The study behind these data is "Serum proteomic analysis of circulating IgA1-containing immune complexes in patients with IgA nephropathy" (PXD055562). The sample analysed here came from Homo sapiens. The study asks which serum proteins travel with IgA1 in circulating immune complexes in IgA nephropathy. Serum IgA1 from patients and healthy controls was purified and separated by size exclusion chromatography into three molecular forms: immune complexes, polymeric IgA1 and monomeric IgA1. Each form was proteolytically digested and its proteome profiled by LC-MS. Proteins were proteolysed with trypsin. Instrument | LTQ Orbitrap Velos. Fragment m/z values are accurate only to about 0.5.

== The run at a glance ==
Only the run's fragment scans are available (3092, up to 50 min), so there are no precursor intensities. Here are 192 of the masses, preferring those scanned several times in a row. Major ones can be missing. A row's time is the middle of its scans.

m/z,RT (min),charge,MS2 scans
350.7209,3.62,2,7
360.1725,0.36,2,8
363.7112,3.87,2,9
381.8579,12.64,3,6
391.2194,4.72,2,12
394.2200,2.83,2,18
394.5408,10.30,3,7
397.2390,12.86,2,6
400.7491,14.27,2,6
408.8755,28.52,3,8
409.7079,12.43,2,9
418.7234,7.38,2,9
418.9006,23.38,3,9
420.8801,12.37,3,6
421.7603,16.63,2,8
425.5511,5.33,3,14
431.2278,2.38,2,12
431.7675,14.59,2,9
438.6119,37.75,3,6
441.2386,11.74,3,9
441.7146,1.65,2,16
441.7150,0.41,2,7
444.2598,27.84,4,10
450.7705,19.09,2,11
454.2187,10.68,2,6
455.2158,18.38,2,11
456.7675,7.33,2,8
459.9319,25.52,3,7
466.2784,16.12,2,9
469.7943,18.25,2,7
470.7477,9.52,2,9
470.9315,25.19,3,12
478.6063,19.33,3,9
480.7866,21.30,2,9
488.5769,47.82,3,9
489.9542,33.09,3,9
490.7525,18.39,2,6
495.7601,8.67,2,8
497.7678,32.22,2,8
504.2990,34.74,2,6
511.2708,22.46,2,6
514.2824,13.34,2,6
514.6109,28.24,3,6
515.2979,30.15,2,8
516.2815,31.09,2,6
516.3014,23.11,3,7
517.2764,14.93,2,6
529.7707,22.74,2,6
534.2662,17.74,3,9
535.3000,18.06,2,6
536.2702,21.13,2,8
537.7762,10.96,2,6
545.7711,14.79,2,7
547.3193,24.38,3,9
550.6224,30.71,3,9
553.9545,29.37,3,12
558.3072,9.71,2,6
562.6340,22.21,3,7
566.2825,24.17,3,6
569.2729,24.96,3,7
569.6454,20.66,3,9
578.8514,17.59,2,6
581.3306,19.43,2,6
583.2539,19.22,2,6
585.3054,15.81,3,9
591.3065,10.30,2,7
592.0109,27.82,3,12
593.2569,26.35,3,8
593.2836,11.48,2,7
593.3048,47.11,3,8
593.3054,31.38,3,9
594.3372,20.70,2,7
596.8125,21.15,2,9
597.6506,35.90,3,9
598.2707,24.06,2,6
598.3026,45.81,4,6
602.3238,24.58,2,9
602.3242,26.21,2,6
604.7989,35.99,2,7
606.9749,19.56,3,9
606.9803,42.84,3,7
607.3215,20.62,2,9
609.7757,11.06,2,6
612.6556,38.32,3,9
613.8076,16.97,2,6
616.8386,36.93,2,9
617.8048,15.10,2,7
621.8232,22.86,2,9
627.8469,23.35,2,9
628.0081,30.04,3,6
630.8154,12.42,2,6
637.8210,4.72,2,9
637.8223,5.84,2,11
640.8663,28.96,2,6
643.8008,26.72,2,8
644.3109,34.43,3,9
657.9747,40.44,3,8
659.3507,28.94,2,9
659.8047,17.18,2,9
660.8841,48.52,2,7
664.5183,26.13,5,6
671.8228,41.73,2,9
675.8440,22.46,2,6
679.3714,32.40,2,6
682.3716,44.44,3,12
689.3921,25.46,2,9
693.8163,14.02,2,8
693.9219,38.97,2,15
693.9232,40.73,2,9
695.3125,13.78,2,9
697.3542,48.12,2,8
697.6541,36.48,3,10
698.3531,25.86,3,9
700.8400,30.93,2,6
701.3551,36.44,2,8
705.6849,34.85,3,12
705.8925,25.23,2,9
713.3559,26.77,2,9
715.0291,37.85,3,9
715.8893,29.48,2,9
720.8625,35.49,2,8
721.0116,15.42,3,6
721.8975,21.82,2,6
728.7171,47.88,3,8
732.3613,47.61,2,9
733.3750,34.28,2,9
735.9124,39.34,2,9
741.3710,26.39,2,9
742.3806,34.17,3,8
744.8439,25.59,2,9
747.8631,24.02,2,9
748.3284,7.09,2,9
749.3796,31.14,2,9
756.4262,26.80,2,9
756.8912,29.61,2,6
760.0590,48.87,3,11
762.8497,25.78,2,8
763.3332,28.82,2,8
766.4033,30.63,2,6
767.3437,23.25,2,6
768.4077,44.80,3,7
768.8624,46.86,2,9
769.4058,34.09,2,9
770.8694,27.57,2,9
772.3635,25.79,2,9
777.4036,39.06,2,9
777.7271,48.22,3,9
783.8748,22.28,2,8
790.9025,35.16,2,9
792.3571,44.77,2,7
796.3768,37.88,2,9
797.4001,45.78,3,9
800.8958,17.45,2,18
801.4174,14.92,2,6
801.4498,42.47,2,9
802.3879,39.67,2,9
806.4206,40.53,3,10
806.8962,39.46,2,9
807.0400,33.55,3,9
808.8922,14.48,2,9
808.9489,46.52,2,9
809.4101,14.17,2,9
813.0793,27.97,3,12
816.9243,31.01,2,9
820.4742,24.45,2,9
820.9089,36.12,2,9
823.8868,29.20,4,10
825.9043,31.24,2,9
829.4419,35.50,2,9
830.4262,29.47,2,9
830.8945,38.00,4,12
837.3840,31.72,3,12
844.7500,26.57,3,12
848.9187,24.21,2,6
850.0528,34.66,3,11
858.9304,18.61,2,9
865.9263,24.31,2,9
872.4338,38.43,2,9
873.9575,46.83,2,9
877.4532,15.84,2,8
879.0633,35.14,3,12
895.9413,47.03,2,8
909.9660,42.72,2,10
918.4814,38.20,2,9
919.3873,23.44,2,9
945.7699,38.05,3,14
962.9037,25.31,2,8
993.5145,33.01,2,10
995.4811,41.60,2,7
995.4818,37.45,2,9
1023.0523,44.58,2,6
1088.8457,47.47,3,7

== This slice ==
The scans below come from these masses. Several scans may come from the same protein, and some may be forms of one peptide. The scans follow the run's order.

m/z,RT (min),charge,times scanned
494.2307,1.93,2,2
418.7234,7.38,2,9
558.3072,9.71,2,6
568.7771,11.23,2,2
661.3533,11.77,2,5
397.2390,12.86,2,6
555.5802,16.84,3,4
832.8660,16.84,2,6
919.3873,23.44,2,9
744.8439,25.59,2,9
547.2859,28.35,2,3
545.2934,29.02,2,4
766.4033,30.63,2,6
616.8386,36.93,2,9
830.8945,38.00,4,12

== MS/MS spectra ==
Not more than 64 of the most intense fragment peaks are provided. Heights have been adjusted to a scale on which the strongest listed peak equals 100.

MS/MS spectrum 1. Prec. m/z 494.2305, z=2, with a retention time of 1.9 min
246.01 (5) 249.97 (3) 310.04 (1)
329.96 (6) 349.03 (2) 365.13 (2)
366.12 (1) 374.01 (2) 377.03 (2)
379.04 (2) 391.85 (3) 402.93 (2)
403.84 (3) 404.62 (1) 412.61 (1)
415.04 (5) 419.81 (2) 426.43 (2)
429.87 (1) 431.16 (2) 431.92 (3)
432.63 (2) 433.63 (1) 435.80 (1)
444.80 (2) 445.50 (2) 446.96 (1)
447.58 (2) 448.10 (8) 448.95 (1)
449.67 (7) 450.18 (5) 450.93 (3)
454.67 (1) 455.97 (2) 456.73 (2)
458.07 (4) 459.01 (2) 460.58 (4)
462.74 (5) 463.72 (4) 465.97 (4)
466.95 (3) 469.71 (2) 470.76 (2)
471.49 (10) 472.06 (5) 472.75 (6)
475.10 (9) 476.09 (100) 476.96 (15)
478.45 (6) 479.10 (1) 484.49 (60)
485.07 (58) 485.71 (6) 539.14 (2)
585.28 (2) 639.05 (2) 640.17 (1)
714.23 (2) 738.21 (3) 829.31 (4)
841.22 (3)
Best hit: GTDEHVVCK (0.85) / something unlisted (0.15)
From: Immunoglobulin heavy constant mu (IGHM, P01871)
Peak identities: a3 246.01, y2 249.97, y4 448.10, y4 M+1 448.95, precursor-H2O^2 485.07, y5 585.28, b6 639.05, b7 738.21, y7 829.31, b8 841.22

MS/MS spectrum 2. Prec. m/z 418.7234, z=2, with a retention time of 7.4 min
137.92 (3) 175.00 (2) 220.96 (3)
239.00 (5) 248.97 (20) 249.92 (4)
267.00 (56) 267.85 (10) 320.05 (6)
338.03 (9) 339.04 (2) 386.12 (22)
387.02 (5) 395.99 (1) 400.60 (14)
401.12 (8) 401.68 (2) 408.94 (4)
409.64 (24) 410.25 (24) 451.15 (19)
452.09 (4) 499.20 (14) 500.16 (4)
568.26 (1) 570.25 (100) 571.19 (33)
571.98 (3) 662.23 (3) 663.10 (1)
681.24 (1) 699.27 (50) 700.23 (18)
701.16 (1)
Best hit: HEALPNR (0.99)
From: Immunoglobulin heavy constant mu (IGHM, P01871) (or a close relative)
Peak identities: y1 175.00, a2 239.00, b2-H2O 248.97, b2 267.00, b3-H2O 320.05, b3 338.03, y3 386.12, y3 M+1 387.02, precursor-H2O^2 409.64, b4 451.15, b4 M+1 452.09, y4 499.20, y4 M+1 500.16, y5 570.25, y5 M+1 571.19, b6 662.23, b6 M+1 663.10, y6-H2O 681.24, y6 699.27, y6 M+1 700.23

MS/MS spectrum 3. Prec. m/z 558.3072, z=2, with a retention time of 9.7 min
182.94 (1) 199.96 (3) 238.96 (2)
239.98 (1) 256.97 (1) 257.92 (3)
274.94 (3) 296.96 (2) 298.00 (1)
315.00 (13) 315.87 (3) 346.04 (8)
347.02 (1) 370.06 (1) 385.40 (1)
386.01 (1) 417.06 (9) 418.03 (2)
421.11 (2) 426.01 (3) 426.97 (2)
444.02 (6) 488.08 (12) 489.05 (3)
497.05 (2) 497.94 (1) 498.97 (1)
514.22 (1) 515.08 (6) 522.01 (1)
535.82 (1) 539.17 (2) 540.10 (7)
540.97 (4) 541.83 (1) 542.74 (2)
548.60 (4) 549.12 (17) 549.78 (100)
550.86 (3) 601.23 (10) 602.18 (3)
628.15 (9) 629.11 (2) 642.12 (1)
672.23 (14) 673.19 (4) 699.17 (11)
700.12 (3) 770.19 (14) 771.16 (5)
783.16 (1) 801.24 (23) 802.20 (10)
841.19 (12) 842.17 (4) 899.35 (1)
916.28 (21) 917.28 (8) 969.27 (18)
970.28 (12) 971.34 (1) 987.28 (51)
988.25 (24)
Best hit: SQDLAIAIER (0.35) / something unlisted (0.65)
From: Laminin subunit alpha-1 (LAMA1, P25391), if the peptide is right
Peak identities: y3 417.06, y3 M+1 418.03, b4-H2O 426.01, b4 444.02, y4 488.08, y4 M+1 489.05, b5-H2O 497.05, b5 515.08, precursor-H2O^2 549.12, y5 601.23, y5 M+1 602.18, b6 628.15, b6 M+1 629.11, y6 672.23, y6 M+1 673.19, b7 699.17, b7 M+1 700.12

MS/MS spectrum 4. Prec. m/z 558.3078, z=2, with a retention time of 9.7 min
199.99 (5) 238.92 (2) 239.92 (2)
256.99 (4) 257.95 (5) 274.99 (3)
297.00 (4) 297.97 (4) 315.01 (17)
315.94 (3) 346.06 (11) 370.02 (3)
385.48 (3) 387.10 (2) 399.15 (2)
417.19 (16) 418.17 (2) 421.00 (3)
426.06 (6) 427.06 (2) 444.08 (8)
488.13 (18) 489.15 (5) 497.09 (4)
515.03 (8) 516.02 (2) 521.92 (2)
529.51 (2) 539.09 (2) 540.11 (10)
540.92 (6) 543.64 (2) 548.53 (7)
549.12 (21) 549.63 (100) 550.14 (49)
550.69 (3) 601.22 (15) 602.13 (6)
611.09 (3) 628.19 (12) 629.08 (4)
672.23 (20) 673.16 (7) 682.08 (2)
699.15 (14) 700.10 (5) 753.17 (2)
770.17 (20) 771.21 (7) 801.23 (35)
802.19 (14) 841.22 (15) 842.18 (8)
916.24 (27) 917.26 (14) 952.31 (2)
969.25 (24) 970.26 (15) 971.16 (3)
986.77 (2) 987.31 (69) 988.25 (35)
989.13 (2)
Best hit: SQDLAIAIER (0.35) / something unlisted (0.65)
From: Laminin subunit alpha-1 (LAMA1, P25391), if the peptide is right
Peak identities: y3-H2O 399.15, y3 417.19, y3 M+1 418.17, b4-H2O 426.06, b4 444.08, y4 488.13, y4 M+1 489.15, b5-H2O 497.09, b5 515.03, b5 M+1 516.02, precursor-H2O^2 549.63, precursor-NH3^2 550.14, y5 601.22, y5 M+1 602.13, b6-NH3 611.09, b6 628.19, b6 M+1 629.08, y6 672.23, y6 M+1 673.16, b7 699.15, b7 M+1 700.10

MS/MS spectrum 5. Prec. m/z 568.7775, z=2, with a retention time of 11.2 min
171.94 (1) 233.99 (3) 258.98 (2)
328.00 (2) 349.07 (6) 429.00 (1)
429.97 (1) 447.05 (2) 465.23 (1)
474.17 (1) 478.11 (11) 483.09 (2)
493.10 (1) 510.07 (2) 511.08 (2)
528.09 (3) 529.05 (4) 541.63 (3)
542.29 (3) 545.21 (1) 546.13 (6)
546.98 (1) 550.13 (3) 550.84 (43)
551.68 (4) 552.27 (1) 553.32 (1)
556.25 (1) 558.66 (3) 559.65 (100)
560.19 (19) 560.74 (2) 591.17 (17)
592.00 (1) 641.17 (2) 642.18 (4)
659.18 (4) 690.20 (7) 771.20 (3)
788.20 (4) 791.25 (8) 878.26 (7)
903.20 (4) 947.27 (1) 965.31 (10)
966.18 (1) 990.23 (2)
Best hit: GNSSTVLEDSK (0.99)
From: Serum amyloid A-4 protein (SAA4, P35542)
Peak identities: y2 233.99, y3 349.07, b5 447.05, y4 478.11, b6-H2O 528.09, b6-NH3 529.05, b6 546.13, b6 M+1 546.98, precursor-H2O^2 559.65, y5 591.17, y5 M+1 592.00, b7-NH3 642.18, b7 659.18, y6 690.20, b8-NH3 771.20, b8 788.20, y7 791.25, y8 878.26, b9 903.20, y9 965.31, y9 M+1 966.18

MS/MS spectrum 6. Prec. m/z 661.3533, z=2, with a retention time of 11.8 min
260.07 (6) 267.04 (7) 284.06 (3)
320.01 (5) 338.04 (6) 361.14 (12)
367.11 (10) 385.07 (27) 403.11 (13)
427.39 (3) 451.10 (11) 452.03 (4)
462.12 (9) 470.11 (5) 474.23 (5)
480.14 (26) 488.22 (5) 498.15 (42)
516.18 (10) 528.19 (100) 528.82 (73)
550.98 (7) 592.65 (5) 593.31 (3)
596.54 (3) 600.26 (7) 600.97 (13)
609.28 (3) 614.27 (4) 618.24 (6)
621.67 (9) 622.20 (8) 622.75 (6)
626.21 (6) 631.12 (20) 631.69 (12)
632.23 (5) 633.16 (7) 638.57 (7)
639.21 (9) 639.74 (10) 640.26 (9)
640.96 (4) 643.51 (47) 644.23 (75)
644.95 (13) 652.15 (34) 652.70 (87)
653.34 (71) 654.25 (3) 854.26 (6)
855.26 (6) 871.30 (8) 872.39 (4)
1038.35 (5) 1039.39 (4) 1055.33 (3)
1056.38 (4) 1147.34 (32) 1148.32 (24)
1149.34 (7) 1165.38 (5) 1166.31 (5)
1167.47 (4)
Relative to scan 2, this peptide measures about 485.26 Da heavier. Recurring here: scan 2's b2, b3 and b4. Moved by the same mass: that scan's b6 to 1147.34 (b10 here).
Best hit: HEALPNRVTER (0.95)
From: Immunoglobulin heavy constant mu (IGHM, P01871) (or a close relative)
Peak identities: b2 267.04, b3-H2O 320.01, b3 338.04, b4 451.10, b4 M+1 452.03, y9^2 528.19, b6-H2O 644.23, precursor-H2O^2 652.70, b10 1147.34, b10 M+1 1148.32

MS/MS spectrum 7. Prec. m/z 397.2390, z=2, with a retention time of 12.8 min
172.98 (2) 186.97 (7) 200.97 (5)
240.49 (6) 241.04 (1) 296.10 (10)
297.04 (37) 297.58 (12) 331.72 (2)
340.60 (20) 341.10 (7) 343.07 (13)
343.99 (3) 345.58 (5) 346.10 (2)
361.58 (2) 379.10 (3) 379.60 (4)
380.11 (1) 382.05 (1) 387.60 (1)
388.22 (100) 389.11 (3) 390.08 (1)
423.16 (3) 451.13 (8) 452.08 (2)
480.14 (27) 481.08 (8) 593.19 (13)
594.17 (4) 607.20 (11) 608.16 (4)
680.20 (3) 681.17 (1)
Best hit: LSLHRPA (0.98)
From: Immunoglobulin heavy constant alpha 1 (IGHA1, P01876) (or a close relative)
Peak identities: a2 172.98, y2 186.97, b2 200.97, y4^2 240.49, b3-H2O 296.10, y5^2 297.04, y6^2 340.60, y3 343.07, precursor-H2O^2 388.22, a4 423.16, b4 451.13, b4 M+1 452.08, y4 480.14, y4 M+1 481.08, y5 593.19, y5 M+1 594.17, b5 607.20, b5 M+1 608.16, y6 680.20, y6 M+1 681.17

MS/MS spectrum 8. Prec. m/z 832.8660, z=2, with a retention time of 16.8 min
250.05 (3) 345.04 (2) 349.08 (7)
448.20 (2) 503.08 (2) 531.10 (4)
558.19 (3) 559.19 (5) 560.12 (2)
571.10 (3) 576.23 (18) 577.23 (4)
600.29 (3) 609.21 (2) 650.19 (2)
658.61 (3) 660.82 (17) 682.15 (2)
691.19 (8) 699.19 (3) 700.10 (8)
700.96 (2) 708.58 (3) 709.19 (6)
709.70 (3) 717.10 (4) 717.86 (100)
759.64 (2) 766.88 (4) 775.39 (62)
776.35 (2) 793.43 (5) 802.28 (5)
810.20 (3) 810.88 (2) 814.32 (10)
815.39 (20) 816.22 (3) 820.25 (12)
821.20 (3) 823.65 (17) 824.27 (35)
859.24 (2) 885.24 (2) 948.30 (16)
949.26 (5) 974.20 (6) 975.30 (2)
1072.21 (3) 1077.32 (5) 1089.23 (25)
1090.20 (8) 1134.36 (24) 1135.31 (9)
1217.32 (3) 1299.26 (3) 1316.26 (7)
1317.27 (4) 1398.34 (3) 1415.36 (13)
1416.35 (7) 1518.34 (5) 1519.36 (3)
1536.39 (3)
Best hit: DDNWGEKEDQVVCK (0.99)
From: CD5 antigen-like (CD5L, O43866)
Peak identities: y2 250.05, b3 345.04, y3 349.08, y4 448.20, a4 503.08, b4 531.10, y5-H2O 558.19, b5-NH3 571.10, y5 576.23, y5 M+1 577.23, y11^2 660.82, y6 691.19, b6-NH3 700.10, b6-NH3 M+1 700.96, b6 717.10, y12^2 717.86, y13^2 775.39, y7-H2O 802.28, y7 820.25, y7 M+1 821.20, precursor-H2O^2 823.65, y8 948.30, y8 M+1 949.26, b8 974.20, b8 M+1 975.30, b9-NH3 1072.21, y9 1077.32, b9 1089.23, b9 M+1 1090.20, y10 1134.36, y10 M+1 1135.31, b10 1217.32, b11-NH3 1299.26, b11 1316.26, b11 M+1 1317.27, b12-NH3 1398.34, b12 1415.36, b12 M+1 1416.35, b13 1518.34, b13 M+1 1519.36

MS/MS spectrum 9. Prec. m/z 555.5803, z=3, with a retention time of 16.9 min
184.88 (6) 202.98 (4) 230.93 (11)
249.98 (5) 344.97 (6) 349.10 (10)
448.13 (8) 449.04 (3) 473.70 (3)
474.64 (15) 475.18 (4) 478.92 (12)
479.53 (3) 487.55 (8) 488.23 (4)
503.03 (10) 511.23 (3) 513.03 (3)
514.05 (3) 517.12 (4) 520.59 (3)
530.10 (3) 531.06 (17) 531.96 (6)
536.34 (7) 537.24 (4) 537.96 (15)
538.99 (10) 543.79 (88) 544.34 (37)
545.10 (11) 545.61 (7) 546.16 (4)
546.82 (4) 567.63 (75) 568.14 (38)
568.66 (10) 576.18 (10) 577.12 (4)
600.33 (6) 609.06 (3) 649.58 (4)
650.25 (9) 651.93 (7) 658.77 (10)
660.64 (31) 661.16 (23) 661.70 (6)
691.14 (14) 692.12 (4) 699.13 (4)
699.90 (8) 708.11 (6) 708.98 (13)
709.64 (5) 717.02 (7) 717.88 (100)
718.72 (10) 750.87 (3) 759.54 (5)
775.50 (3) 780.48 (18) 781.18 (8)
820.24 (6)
The same neutral mass as scan 8, at another charge and at about the same time. Shared peaks include that scan's y2, y3, y4, y5, y6, y7, y11^2 and y12^2.
Best hit: DDNWGEKEDQVVCK (0.99)
From: CD5 antigen-like (CD5L, O43866)
Peak identities: a2 202.98, b2 230.93, y2 249.98, b3 344.97, y3 349.10, y4 448.13, y4 M+1 449.04, y8^2 474.64, b8^2 487.55, a4 503.03, b4-H2O 513.03, b4 531.06, b4 M+1 531.96, y10^2 567.63, y5 576.18, y5 M+1 577.12, b11-NH3^2 or b11-H2O^2 650.25, b11^2 658.77, y11^2 660.64, y6 691.14, y6 M+1 692.12, y12^2 717.88, y7 820.24

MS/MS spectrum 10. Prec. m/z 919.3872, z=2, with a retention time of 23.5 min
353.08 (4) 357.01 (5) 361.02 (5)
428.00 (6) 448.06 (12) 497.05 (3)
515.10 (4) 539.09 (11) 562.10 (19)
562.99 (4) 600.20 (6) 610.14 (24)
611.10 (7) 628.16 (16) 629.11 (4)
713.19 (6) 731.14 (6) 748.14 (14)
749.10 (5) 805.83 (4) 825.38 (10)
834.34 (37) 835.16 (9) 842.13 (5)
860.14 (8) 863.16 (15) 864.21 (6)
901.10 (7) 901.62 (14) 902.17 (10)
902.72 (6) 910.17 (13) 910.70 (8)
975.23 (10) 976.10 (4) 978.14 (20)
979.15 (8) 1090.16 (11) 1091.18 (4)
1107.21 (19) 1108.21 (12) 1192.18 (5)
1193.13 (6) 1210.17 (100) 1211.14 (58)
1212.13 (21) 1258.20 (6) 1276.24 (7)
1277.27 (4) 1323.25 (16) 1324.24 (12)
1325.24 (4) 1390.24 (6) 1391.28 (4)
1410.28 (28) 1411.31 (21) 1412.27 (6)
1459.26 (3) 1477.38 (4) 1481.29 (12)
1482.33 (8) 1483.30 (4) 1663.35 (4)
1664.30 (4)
Best hit: AVGEASICEDDWNSGER (0.99)
From: Immunoglobulin heavy constant mu (IGHM, P01871)
Peak identities: b4 357.01, y3 361.02, b5 428.00, y4 448.06, b6-H2O 497.05, b6 515.10, y5 562.10, y5 M+1 562.99, a7 600.20, b7-H2O 610.14, b7-H2O M+1 611.10, b7 628.16, b7 M+1 629.11, b8-H2O 713.19, y6 748.14, y6 M+1 749.10, y14^2 805.83, y15-H2O^2 825.38, y15^2 834.34, b9-H2O 842.13, b9 860.14, y7 863.16, y7 M+1 864.21, precursor-H2O^2 910.17, b10 975.23, b10 M+1 976.10, y8 978.14, y8 M+1 979.15, b11 1090.16, b11 M+1 1091.18, y9 1107.21, y9 M+1 1108.21, y10-H2O 1192.18, y10-NH3 1193.13, y10 1210.17, y10 M+1 1211.14, b12-H2O 1258.20, b12 1276.24, b12 M+1 1277.27, y11 1323.25, y11 M+1 1324.24, b13 1390.24, b13 M+1 1391.28, y12 1410.28, y12 M+1 1411.31, b14-H2O 1459.26, b14 1477.38, y13 1481.29, y13 M+1 1482.33, b16 1663.35, b16 M+1 1664.30

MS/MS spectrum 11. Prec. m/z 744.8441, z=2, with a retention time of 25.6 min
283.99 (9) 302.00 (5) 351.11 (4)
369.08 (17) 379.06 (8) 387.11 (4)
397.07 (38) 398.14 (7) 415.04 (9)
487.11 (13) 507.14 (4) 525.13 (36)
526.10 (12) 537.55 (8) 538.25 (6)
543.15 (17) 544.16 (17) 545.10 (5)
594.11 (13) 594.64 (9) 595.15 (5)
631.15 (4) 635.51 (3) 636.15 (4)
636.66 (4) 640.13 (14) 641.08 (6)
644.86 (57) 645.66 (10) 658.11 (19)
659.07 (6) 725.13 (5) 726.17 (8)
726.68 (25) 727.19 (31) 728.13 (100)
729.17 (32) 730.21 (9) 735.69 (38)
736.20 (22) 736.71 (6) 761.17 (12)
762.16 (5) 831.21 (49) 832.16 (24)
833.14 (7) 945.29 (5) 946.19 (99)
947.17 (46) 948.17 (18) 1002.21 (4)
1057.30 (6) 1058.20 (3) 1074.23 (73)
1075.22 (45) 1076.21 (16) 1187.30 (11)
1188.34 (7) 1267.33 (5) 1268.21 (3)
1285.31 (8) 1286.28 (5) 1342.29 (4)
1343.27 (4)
Best hit: EATLQDCPSGPWGK (0.99)
From: CD5 antigen-like (CD5L, O43866)
Peak identities: b3-H2O 283.99, b3 302.00, a4 387.11, b4-H2O 397.07, b4-H2O M+1 398.14, b4 415.04, y4 487.11, b5-H2O 525.13, y10^2 537.55, b5 543.15, y5 544.16, y5 M+1 545.10, y11^2 594.11, y6 631.15, b6-H2O 640.13, y12^2 644.86, b6 658.11, b6 M+1 659.07, y7 728.13, y7 M+1 729.17, precursor-H2O^2 735.69, b7 761.17, b7 M+1 762.16, y8 831.21, y8 M+1 832.16, b9 945.29, y9 946.19, y9 M+1 947.17, b10 1002.21, y10-NH3 1057.30, y10-NH3 M+1 1058.20, y10 1074.23, y10 M+1 1075.22, y11 1187.30, y11 M+1 1188.34, b12-H2O 1267.33, b12-H2O M+1 1268.21, b12 1285.31, b12 M+1 1286.28, b13 1342.29

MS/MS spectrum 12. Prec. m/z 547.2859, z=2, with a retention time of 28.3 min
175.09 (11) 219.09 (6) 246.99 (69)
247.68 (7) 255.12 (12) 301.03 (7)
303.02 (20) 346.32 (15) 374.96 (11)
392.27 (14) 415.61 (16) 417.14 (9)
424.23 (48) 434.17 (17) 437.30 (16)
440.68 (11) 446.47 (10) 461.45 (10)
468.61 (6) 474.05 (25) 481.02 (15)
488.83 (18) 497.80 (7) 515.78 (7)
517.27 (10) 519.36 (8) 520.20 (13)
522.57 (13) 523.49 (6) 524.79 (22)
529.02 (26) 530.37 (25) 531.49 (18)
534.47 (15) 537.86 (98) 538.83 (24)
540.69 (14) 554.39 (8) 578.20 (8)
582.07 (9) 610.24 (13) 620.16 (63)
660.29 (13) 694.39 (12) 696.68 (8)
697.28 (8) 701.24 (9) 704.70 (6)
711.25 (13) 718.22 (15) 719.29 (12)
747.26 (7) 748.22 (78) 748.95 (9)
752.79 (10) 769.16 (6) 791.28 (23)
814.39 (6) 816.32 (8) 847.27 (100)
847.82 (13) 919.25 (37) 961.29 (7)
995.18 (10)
Best hit: VFVQWMQR (0.99)
From: Immunoglobulin heavy constant mu (IGHM, P01871) (or a close relative)
Peak identities: y1 175.09, a2 219.09, b2 246.99, y2 303.02, y6^2 424.23, y3 434.17, b4 474.05, y7^2 497.80, precursor-H2O^2 537.86, y4 620.16, b5 660.29, y5 748.22, b6 791.28, y6 847.27, b7 919.25

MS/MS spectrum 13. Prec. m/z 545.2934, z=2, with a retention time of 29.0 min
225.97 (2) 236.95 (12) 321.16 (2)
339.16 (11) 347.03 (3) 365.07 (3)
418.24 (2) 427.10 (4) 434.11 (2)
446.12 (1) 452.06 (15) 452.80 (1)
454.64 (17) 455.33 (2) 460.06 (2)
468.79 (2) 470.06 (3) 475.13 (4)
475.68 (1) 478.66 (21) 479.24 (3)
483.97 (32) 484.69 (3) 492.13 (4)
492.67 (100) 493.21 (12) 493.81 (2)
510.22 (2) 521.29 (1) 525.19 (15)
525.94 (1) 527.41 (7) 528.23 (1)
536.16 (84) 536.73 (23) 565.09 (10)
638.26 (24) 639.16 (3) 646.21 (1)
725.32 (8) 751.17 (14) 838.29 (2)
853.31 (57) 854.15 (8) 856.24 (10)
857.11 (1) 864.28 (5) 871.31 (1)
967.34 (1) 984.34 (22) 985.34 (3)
Best hit: KPIWLSQMS (0.99)
From: CD5 antigen-like (CD5L, O43866)
Peak identities: b2 225.97, y2 236.95, b3 339.16, y3-H2O 347.03, y3 365.07, b7^2 427.10, y4 452.06, b8^2 492.67, b4 525.19, precursor-H2O^2 536.16, y5 565.09, b5 638.26, b5 M+1 639.16, b6 725.32, y6 751.17, b7 853.31, b7 M+1 854.15, y7 864.28, b8 984.34, b8 M+1 985.34

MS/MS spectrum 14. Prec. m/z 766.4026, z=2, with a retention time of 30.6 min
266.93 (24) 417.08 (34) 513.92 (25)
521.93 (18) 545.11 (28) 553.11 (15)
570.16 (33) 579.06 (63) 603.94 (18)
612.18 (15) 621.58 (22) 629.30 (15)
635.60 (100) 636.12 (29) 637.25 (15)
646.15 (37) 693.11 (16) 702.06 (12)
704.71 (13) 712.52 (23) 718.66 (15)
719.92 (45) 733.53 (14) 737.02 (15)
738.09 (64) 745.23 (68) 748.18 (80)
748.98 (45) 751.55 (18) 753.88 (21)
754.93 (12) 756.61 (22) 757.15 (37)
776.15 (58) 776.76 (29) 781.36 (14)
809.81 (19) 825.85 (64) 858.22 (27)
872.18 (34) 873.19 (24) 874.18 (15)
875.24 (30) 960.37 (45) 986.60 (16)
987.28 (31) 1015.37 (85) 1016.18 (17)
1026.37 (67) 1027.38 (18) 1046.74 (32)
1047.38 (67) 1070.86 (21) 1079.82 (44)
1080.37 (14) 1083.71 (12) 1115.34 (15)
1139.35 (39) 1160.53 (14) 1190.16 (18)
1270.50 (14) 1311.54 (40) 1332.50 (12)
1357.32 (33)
Best hit: EELLSSQVTQELR (0.99)
From: Apolipoprotein E (APOE, P02649)
Peak identities: y3 417.08, y4 545.11, y5 646.15, y6 745.23, precursor-H2O^2 757.15, y8 960.37, b9 987.28, y9 1047.38, b10 1115.34, y10 1160.53

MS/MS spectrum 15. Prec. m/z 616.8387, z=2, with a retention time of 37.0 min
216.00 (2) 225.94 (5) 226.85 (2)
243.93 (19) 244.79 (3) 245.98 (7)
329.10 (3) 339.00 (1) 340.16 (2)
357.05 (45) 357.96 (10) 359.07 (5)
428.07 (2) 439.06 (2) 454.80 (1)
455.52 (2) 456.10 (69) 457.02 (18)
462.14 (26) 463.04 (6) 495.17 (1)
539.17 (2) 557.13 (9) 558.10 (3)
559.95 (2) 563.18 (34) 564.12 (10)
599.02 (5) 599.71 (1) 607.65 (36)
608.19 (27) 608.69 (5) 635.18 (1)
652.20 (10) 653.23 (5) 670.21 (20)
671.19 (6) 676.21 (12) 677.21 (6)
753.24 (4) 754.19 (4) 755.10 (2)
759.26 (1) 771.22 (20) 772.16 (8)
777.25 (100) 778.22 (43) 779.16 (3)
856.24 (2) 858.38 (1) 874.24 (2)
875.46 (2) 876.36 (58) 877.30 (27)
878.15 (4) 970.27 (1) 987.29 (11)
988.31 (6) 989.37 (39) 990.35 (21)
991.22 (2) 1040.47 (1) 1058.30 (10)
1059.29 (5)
Best hit: NELVTLTCLAR (0.99)
From: Immunoglobulin heavy constant alpha 1 (IGHA1, P01876) (or a close relative)
Peak identities: a2 216.00, b2-H2O 225.94, b2 243.93, y2 245.98, a3 329.10, b3 357.05, b3 M+1 357.96, y3 359.07, a4 428.07, b4-NH3 439.06, b4 456.10, b4 M+1 457.02, y4 462.14, y4 M+1 463.04, b5-H2O 539.17, b5 557.13, b5 M+1 558.10, y5 563.18, y5 M+1 564.12, precursor-H2O^2 607.65, b6-H2O 652.20, b6 670.21, b6 M+1 671.19, y6 676.21, y6 M+1 677.21, b7-H2O 753.24, b7 771.22, b7 M+1 772.16, y7 777.25, y7 M+1 778.22, b8-H2O 856.24, y8-H2O 858.38, b8 874.24, y8 876.36, y8 M+1 877.30, b9 987.29, b9 M+1 988.31, y9 989.37, y9 M+1 990.35, b10 1058.30, b10 M+1 1059.29

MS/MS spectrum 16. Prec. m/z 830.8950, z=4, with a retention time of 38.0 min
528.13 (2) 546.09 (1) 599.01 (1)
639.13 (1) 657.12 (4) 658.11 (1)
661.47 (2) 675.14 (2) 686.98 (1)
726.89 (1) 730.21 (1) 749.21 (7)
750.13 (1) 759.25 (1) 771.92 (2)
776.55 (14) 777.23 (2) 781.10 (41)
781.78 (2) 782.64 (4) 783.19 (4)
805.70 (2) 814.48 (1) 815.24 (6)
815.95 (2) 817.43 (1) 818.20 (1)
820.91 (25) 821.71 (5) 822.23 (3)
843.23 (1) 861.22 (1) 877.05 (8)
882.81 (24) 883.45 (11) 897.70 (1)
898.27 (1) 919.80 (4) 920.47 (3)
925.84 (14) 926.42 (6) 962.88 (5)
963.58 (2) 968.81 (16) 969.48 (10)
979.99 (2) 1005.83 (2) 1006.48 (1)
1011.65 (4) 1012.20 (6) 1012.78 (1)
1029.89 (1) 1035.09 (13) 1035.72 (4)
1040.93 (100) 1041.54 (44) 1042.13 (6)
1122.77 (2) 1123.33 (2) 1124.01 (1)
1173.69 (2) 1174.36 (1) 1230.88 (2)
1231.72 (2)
Best hit: TVSEEEWNTGETYTCVVAHEALPNRVTER (0.99)
From: Immunoglobulin heavy constant mu (IGHM, P01871)
Peak identities: b6 675.14, y20^3 749.21, y22^3 820.91, y23^3 882.81, y24^3 925.84, y25^3 968.81, y27^3 1040.93, y21^2 1173.69

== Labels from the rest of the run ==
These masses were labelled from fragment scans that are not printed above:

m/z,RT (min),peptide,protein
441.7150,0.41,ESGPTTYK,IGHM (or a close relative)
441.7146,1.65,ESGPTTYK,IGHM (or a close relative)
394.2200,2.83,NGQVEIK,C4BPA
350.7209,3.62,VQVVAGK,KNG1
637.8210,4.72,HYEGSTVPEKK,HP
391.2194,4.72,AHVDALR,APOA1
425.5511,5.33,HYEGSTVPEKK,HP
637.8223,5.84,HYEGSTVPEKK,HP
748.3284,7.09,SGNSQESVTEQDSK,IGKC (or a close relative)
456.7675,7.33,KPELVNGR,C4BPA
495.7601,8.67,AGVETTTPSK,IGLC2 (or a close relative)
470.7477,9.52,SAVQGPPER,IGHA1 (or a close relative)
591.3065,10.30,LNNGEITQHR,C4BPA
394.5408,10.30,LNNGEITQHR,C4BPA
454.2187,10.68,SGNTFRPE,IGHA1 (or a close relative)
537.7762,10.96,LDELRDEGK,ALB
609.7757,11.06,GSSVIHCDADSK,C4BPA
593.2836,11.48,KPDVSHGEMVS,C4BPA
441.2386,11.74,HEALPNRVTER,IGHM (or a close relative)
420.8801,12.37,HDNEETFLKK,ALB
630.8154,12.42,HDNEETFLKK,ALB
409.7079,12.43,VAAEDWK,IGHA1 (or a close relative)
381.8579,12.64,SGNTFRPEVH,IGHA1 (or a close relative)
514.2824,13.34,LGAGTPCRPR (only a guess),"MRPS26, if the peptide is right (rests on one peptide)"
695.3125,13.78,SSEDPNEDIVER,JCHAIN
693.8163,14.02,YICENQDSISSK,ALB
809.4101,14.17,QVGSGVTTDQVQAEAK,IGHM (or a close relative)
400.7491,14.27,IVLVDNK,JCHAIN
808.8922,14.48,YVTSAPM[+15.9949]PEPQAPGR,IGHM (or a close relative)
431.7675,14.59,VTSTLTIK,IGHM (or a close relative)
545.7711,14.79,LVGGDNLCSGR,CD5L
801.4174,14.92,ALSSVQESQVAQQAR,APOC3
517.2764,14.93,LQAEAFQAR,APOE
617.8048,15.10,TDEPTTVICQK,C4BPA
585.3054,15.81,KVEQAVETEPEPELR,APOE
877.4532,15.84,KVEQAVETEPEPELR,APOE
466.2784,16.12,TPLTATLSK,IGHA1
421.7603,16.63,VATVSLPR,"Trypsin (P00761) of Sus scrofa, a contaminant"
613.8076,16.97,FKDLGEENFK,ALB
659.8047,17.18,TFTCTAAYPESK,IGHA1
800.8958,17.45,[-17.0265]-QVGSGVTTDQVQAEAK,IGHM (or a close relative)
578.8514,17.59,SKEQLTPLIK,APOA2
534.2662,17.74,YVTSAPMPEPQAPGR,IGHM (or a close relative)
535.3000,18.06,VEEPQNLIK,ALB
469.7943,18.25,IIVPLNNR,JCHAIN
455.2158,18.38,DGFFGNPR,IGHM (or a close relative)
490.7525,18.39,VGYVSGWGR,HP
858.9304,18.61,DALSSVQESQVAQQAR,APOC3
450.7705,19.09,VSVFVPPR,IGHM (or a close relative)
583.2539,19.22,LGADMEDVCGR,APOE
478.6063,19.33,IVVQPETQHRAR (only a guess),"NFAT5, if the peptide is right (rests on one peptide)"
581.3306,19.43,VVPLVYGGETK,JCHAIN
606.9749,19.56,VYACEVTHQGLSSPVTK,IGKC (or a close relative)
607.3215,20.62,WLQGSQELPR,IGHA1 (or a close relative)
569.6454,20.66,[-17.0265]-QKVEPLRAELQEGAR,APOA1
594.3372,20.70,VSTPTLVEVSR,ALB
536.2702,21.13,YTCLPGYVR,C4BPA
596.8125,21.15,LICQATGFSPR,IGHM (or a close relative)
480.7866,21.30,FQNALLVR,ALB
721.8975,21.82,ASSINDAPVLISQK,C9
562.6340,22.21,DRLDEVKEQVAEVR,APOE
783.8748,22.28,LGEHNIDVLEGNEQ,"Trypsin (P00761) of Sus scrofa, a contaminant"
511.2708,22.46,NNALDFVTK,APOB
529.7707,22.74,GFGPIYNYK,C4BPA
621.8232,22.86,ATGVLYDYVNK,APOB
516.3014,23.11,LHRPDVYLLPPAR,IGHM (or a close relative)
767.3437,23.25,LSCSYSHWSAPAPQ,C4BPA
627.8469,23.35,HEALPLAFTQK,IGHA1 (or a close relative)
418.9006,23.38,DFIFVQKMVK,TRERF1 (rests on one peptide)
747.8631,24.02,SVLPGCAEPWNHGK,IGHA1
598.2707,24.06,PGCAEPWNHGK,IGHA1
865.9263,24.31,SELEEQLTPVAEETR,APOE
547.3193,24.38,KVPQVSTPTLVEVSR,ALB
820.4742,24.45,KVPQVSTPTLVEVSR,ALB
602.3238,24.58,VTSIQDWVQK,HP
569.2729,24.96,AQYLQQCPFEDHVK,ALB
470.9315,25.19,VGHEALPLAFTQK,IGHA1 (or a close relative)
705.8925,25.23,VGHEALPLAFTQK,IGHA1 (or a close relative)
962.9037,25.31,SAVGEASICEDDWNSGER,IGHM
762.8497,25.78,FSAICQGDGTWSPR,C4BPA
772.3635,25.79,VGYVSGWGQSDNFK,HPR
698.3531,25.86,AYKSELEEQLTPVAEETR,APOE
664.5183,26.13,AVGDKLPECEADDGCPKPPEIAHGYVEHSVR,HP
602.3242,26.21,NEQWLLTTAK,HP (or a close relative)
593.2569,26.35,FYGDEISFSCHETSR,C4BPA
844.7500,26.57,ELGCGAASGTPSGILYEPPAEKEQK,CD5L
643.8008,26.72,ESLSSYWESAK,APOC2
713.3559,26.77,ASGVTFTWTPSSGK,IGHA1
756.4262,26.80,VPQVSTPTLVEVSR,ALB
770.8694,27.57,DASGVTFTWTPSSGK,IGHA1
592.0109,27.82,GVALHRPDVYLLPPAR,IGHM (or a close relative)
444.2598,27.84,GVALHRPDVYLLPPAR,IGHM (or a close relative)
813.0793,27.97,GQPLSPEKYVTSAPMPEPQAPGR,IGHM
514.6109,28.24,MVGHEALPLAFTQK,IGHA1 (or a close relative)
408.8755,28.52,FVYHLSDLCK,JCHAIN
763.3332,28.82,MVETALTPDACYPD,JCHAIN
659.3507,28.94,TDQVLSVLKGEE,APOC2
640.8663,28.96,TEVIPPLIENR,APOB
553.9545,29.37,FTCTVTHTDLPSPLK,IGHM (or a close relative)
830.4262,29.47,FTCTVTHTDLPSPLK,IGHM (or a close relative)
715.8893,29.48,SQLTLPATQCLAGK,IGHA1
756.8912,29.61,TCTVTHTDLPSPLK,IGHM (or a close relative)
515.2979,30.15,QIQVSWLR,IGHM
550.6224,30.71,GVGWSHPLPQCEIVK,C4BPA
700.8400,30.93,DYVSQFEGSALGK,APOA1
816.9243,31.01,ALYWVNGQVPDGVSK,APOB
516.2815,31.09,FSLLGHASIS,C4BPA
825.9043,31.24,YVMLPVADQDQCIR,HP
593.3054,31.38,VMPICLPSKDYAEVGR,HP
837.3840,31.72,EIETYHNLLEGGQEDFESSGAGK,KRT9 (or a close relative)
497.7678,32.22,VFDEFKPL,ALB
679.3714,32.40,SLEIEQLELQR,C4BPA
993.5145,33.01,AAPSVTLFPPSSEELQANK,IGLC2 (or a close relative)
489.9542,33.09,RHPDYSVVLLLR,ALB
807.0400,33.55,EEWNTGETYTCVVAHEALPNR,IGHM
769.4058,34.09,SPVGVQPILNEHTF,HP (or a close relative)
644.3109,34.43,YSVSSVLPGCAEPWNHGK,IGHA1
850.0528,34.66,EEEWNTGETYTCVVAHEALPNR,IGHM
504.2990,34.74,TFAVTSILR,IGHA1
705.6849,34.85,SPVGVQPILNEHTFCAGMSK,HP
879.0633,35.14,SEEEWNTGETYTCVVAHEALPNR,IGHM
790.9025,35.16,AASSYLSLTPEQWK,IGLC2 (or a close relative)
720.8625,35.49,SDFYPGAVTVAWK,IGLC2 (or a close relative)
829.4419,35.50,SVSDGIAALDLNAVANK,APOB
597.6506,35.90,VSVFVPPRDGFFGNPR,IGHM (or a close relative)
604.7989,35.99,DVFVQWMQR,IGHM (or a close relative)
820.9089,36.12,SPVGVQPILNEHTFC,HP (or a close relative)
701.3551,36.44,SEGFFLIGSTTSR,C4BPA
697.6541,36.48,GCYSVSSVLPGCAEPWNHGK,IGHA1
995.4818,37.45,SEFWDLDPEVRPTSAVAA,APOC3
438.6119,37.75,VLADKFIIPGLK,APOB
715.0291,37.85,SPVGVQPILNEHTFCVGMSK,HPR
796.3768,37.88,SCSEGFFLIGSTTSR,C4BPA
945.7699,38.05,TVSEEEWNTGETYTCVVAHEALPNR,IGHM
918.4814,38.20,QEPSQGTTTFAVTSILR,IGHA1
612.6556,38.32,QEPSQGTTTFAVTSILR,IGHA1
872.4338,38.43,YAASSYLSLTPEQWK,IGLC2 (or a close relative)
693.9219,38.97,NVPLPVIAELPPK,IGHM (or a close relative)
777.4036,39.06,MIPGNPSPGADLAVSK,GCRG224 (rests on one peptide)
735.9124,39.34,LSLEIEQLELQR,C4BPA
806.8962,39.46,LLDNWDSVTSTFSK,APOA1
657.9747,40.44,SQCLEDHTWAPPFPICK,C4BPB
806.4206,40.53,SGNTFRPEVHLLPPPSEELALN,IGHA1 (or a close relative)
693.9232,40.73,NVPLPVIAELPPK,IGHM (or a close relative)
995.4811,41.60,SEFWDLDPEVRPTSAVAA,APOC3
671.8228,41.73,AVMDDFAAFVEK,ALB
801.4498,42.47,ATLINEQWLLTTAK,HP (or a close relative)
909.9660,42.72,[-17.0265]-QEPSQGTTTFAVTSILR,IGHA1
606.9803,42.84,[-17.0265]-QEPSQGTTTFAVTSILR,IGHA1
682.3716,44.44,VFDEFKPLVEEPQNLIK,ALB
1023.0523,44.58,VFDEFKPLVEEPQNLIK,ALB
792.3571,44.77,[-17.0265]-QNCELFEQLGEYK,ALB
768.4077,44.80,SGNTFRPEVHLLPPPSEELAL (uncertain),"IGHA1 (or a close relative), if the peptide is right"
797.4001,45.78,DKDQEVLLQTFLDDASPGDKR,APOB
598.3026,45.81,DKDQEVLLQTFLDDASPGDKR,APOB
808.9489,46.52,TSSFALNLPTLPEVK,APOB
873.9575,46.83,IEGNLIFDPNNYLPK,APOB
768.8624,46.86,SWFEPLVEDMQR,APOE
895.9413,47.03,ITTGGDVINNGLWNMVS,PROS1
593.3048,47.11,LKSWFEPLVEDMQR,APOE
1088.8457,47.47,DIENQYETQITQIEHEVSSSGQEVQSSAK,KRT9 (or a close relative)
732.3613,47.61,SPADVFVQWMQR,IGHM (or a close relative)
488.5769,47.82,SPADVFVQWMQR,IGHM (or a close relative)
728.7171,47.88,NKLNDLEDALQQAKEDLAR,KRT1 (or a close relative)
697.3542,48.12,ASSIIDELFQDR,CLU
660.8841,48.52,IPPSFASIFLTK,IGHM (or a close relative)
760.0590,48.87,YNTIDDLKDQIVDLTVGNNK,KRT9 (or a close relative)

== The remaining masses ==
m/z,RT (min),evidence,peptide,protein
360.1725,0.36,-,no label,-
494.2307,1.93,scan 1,GTDEHVVCK,IGHM
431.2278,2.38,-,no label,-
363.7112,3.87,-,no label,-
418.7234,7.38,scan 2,HEALPNR,IGHM (or a close relative)
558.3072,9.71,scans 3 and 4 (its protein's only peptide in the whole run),SQDLAIAIER (only a guess),"LAMA1, if the peptide is right (rests on one peptide)"
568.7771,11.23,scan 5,GNSSTVLEDSK,SAA4
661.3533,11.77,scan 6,HEALPNRVTER,IGHM (or a close relative)
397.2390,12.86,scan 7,LSLHRPA,IGHA1 (or a close relative)
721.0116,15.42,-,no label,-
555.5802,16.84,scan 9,DDNWGEKEDQVVCK,CD5L
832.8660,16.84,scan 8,DDNWGEKEDQVVCK,CD5L
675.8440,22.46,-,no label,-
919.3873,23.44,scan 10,AVGEASICEDDWNSGER,IGHM
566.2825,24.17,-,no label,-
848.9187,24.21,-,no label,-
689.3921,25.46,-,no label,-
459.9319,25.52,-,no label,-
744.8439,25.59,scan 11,EATLQDCPSGPWGK,CD5L
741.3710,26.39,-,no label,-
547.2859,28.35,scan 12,VFVQWMQR,IGHM (or a close relative)
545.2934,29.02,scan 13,KPIWLSQMS,CD5L
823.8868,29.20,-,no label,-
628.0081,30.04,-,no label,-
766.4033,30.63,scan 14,EELLSSQVTQELR,APOE
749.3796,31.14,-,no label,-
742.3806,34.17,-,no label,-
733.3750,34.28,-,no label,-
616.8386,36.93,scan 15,NELVTLTCLAR,IGHA1 (or a close relative)
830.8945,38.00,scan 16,TVSEEEWNTGETYTCVVAHEALPNRVTER,IGHM
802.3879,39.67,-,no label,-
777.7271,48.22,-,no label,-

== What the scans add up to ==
- Scans 1, 2, 6, 10, 12 and 16: 6 peptides of Immunoglobulin heavy constant mu (IGHM, P01871). These scans cover residues 81-89, 284-300, 361-368 and 399-427 of its 474 residues. 3 of the peptides could also come from a close relative.
- Scans 7 and 15: 2 peptides of Immunoglobulin heavy constant alpha 1 (IGHA1, P01876). These scans cover residues 127-133 and 243-253 of its 398 residues. Each could also come from a close relative.
- Scans 8, 9, 11 and 13: 3 peptides of CD5 antigen-like (CD5L, O43866). These scans cover residues 199-207, 212-225 and 270-283 of its 347 residues.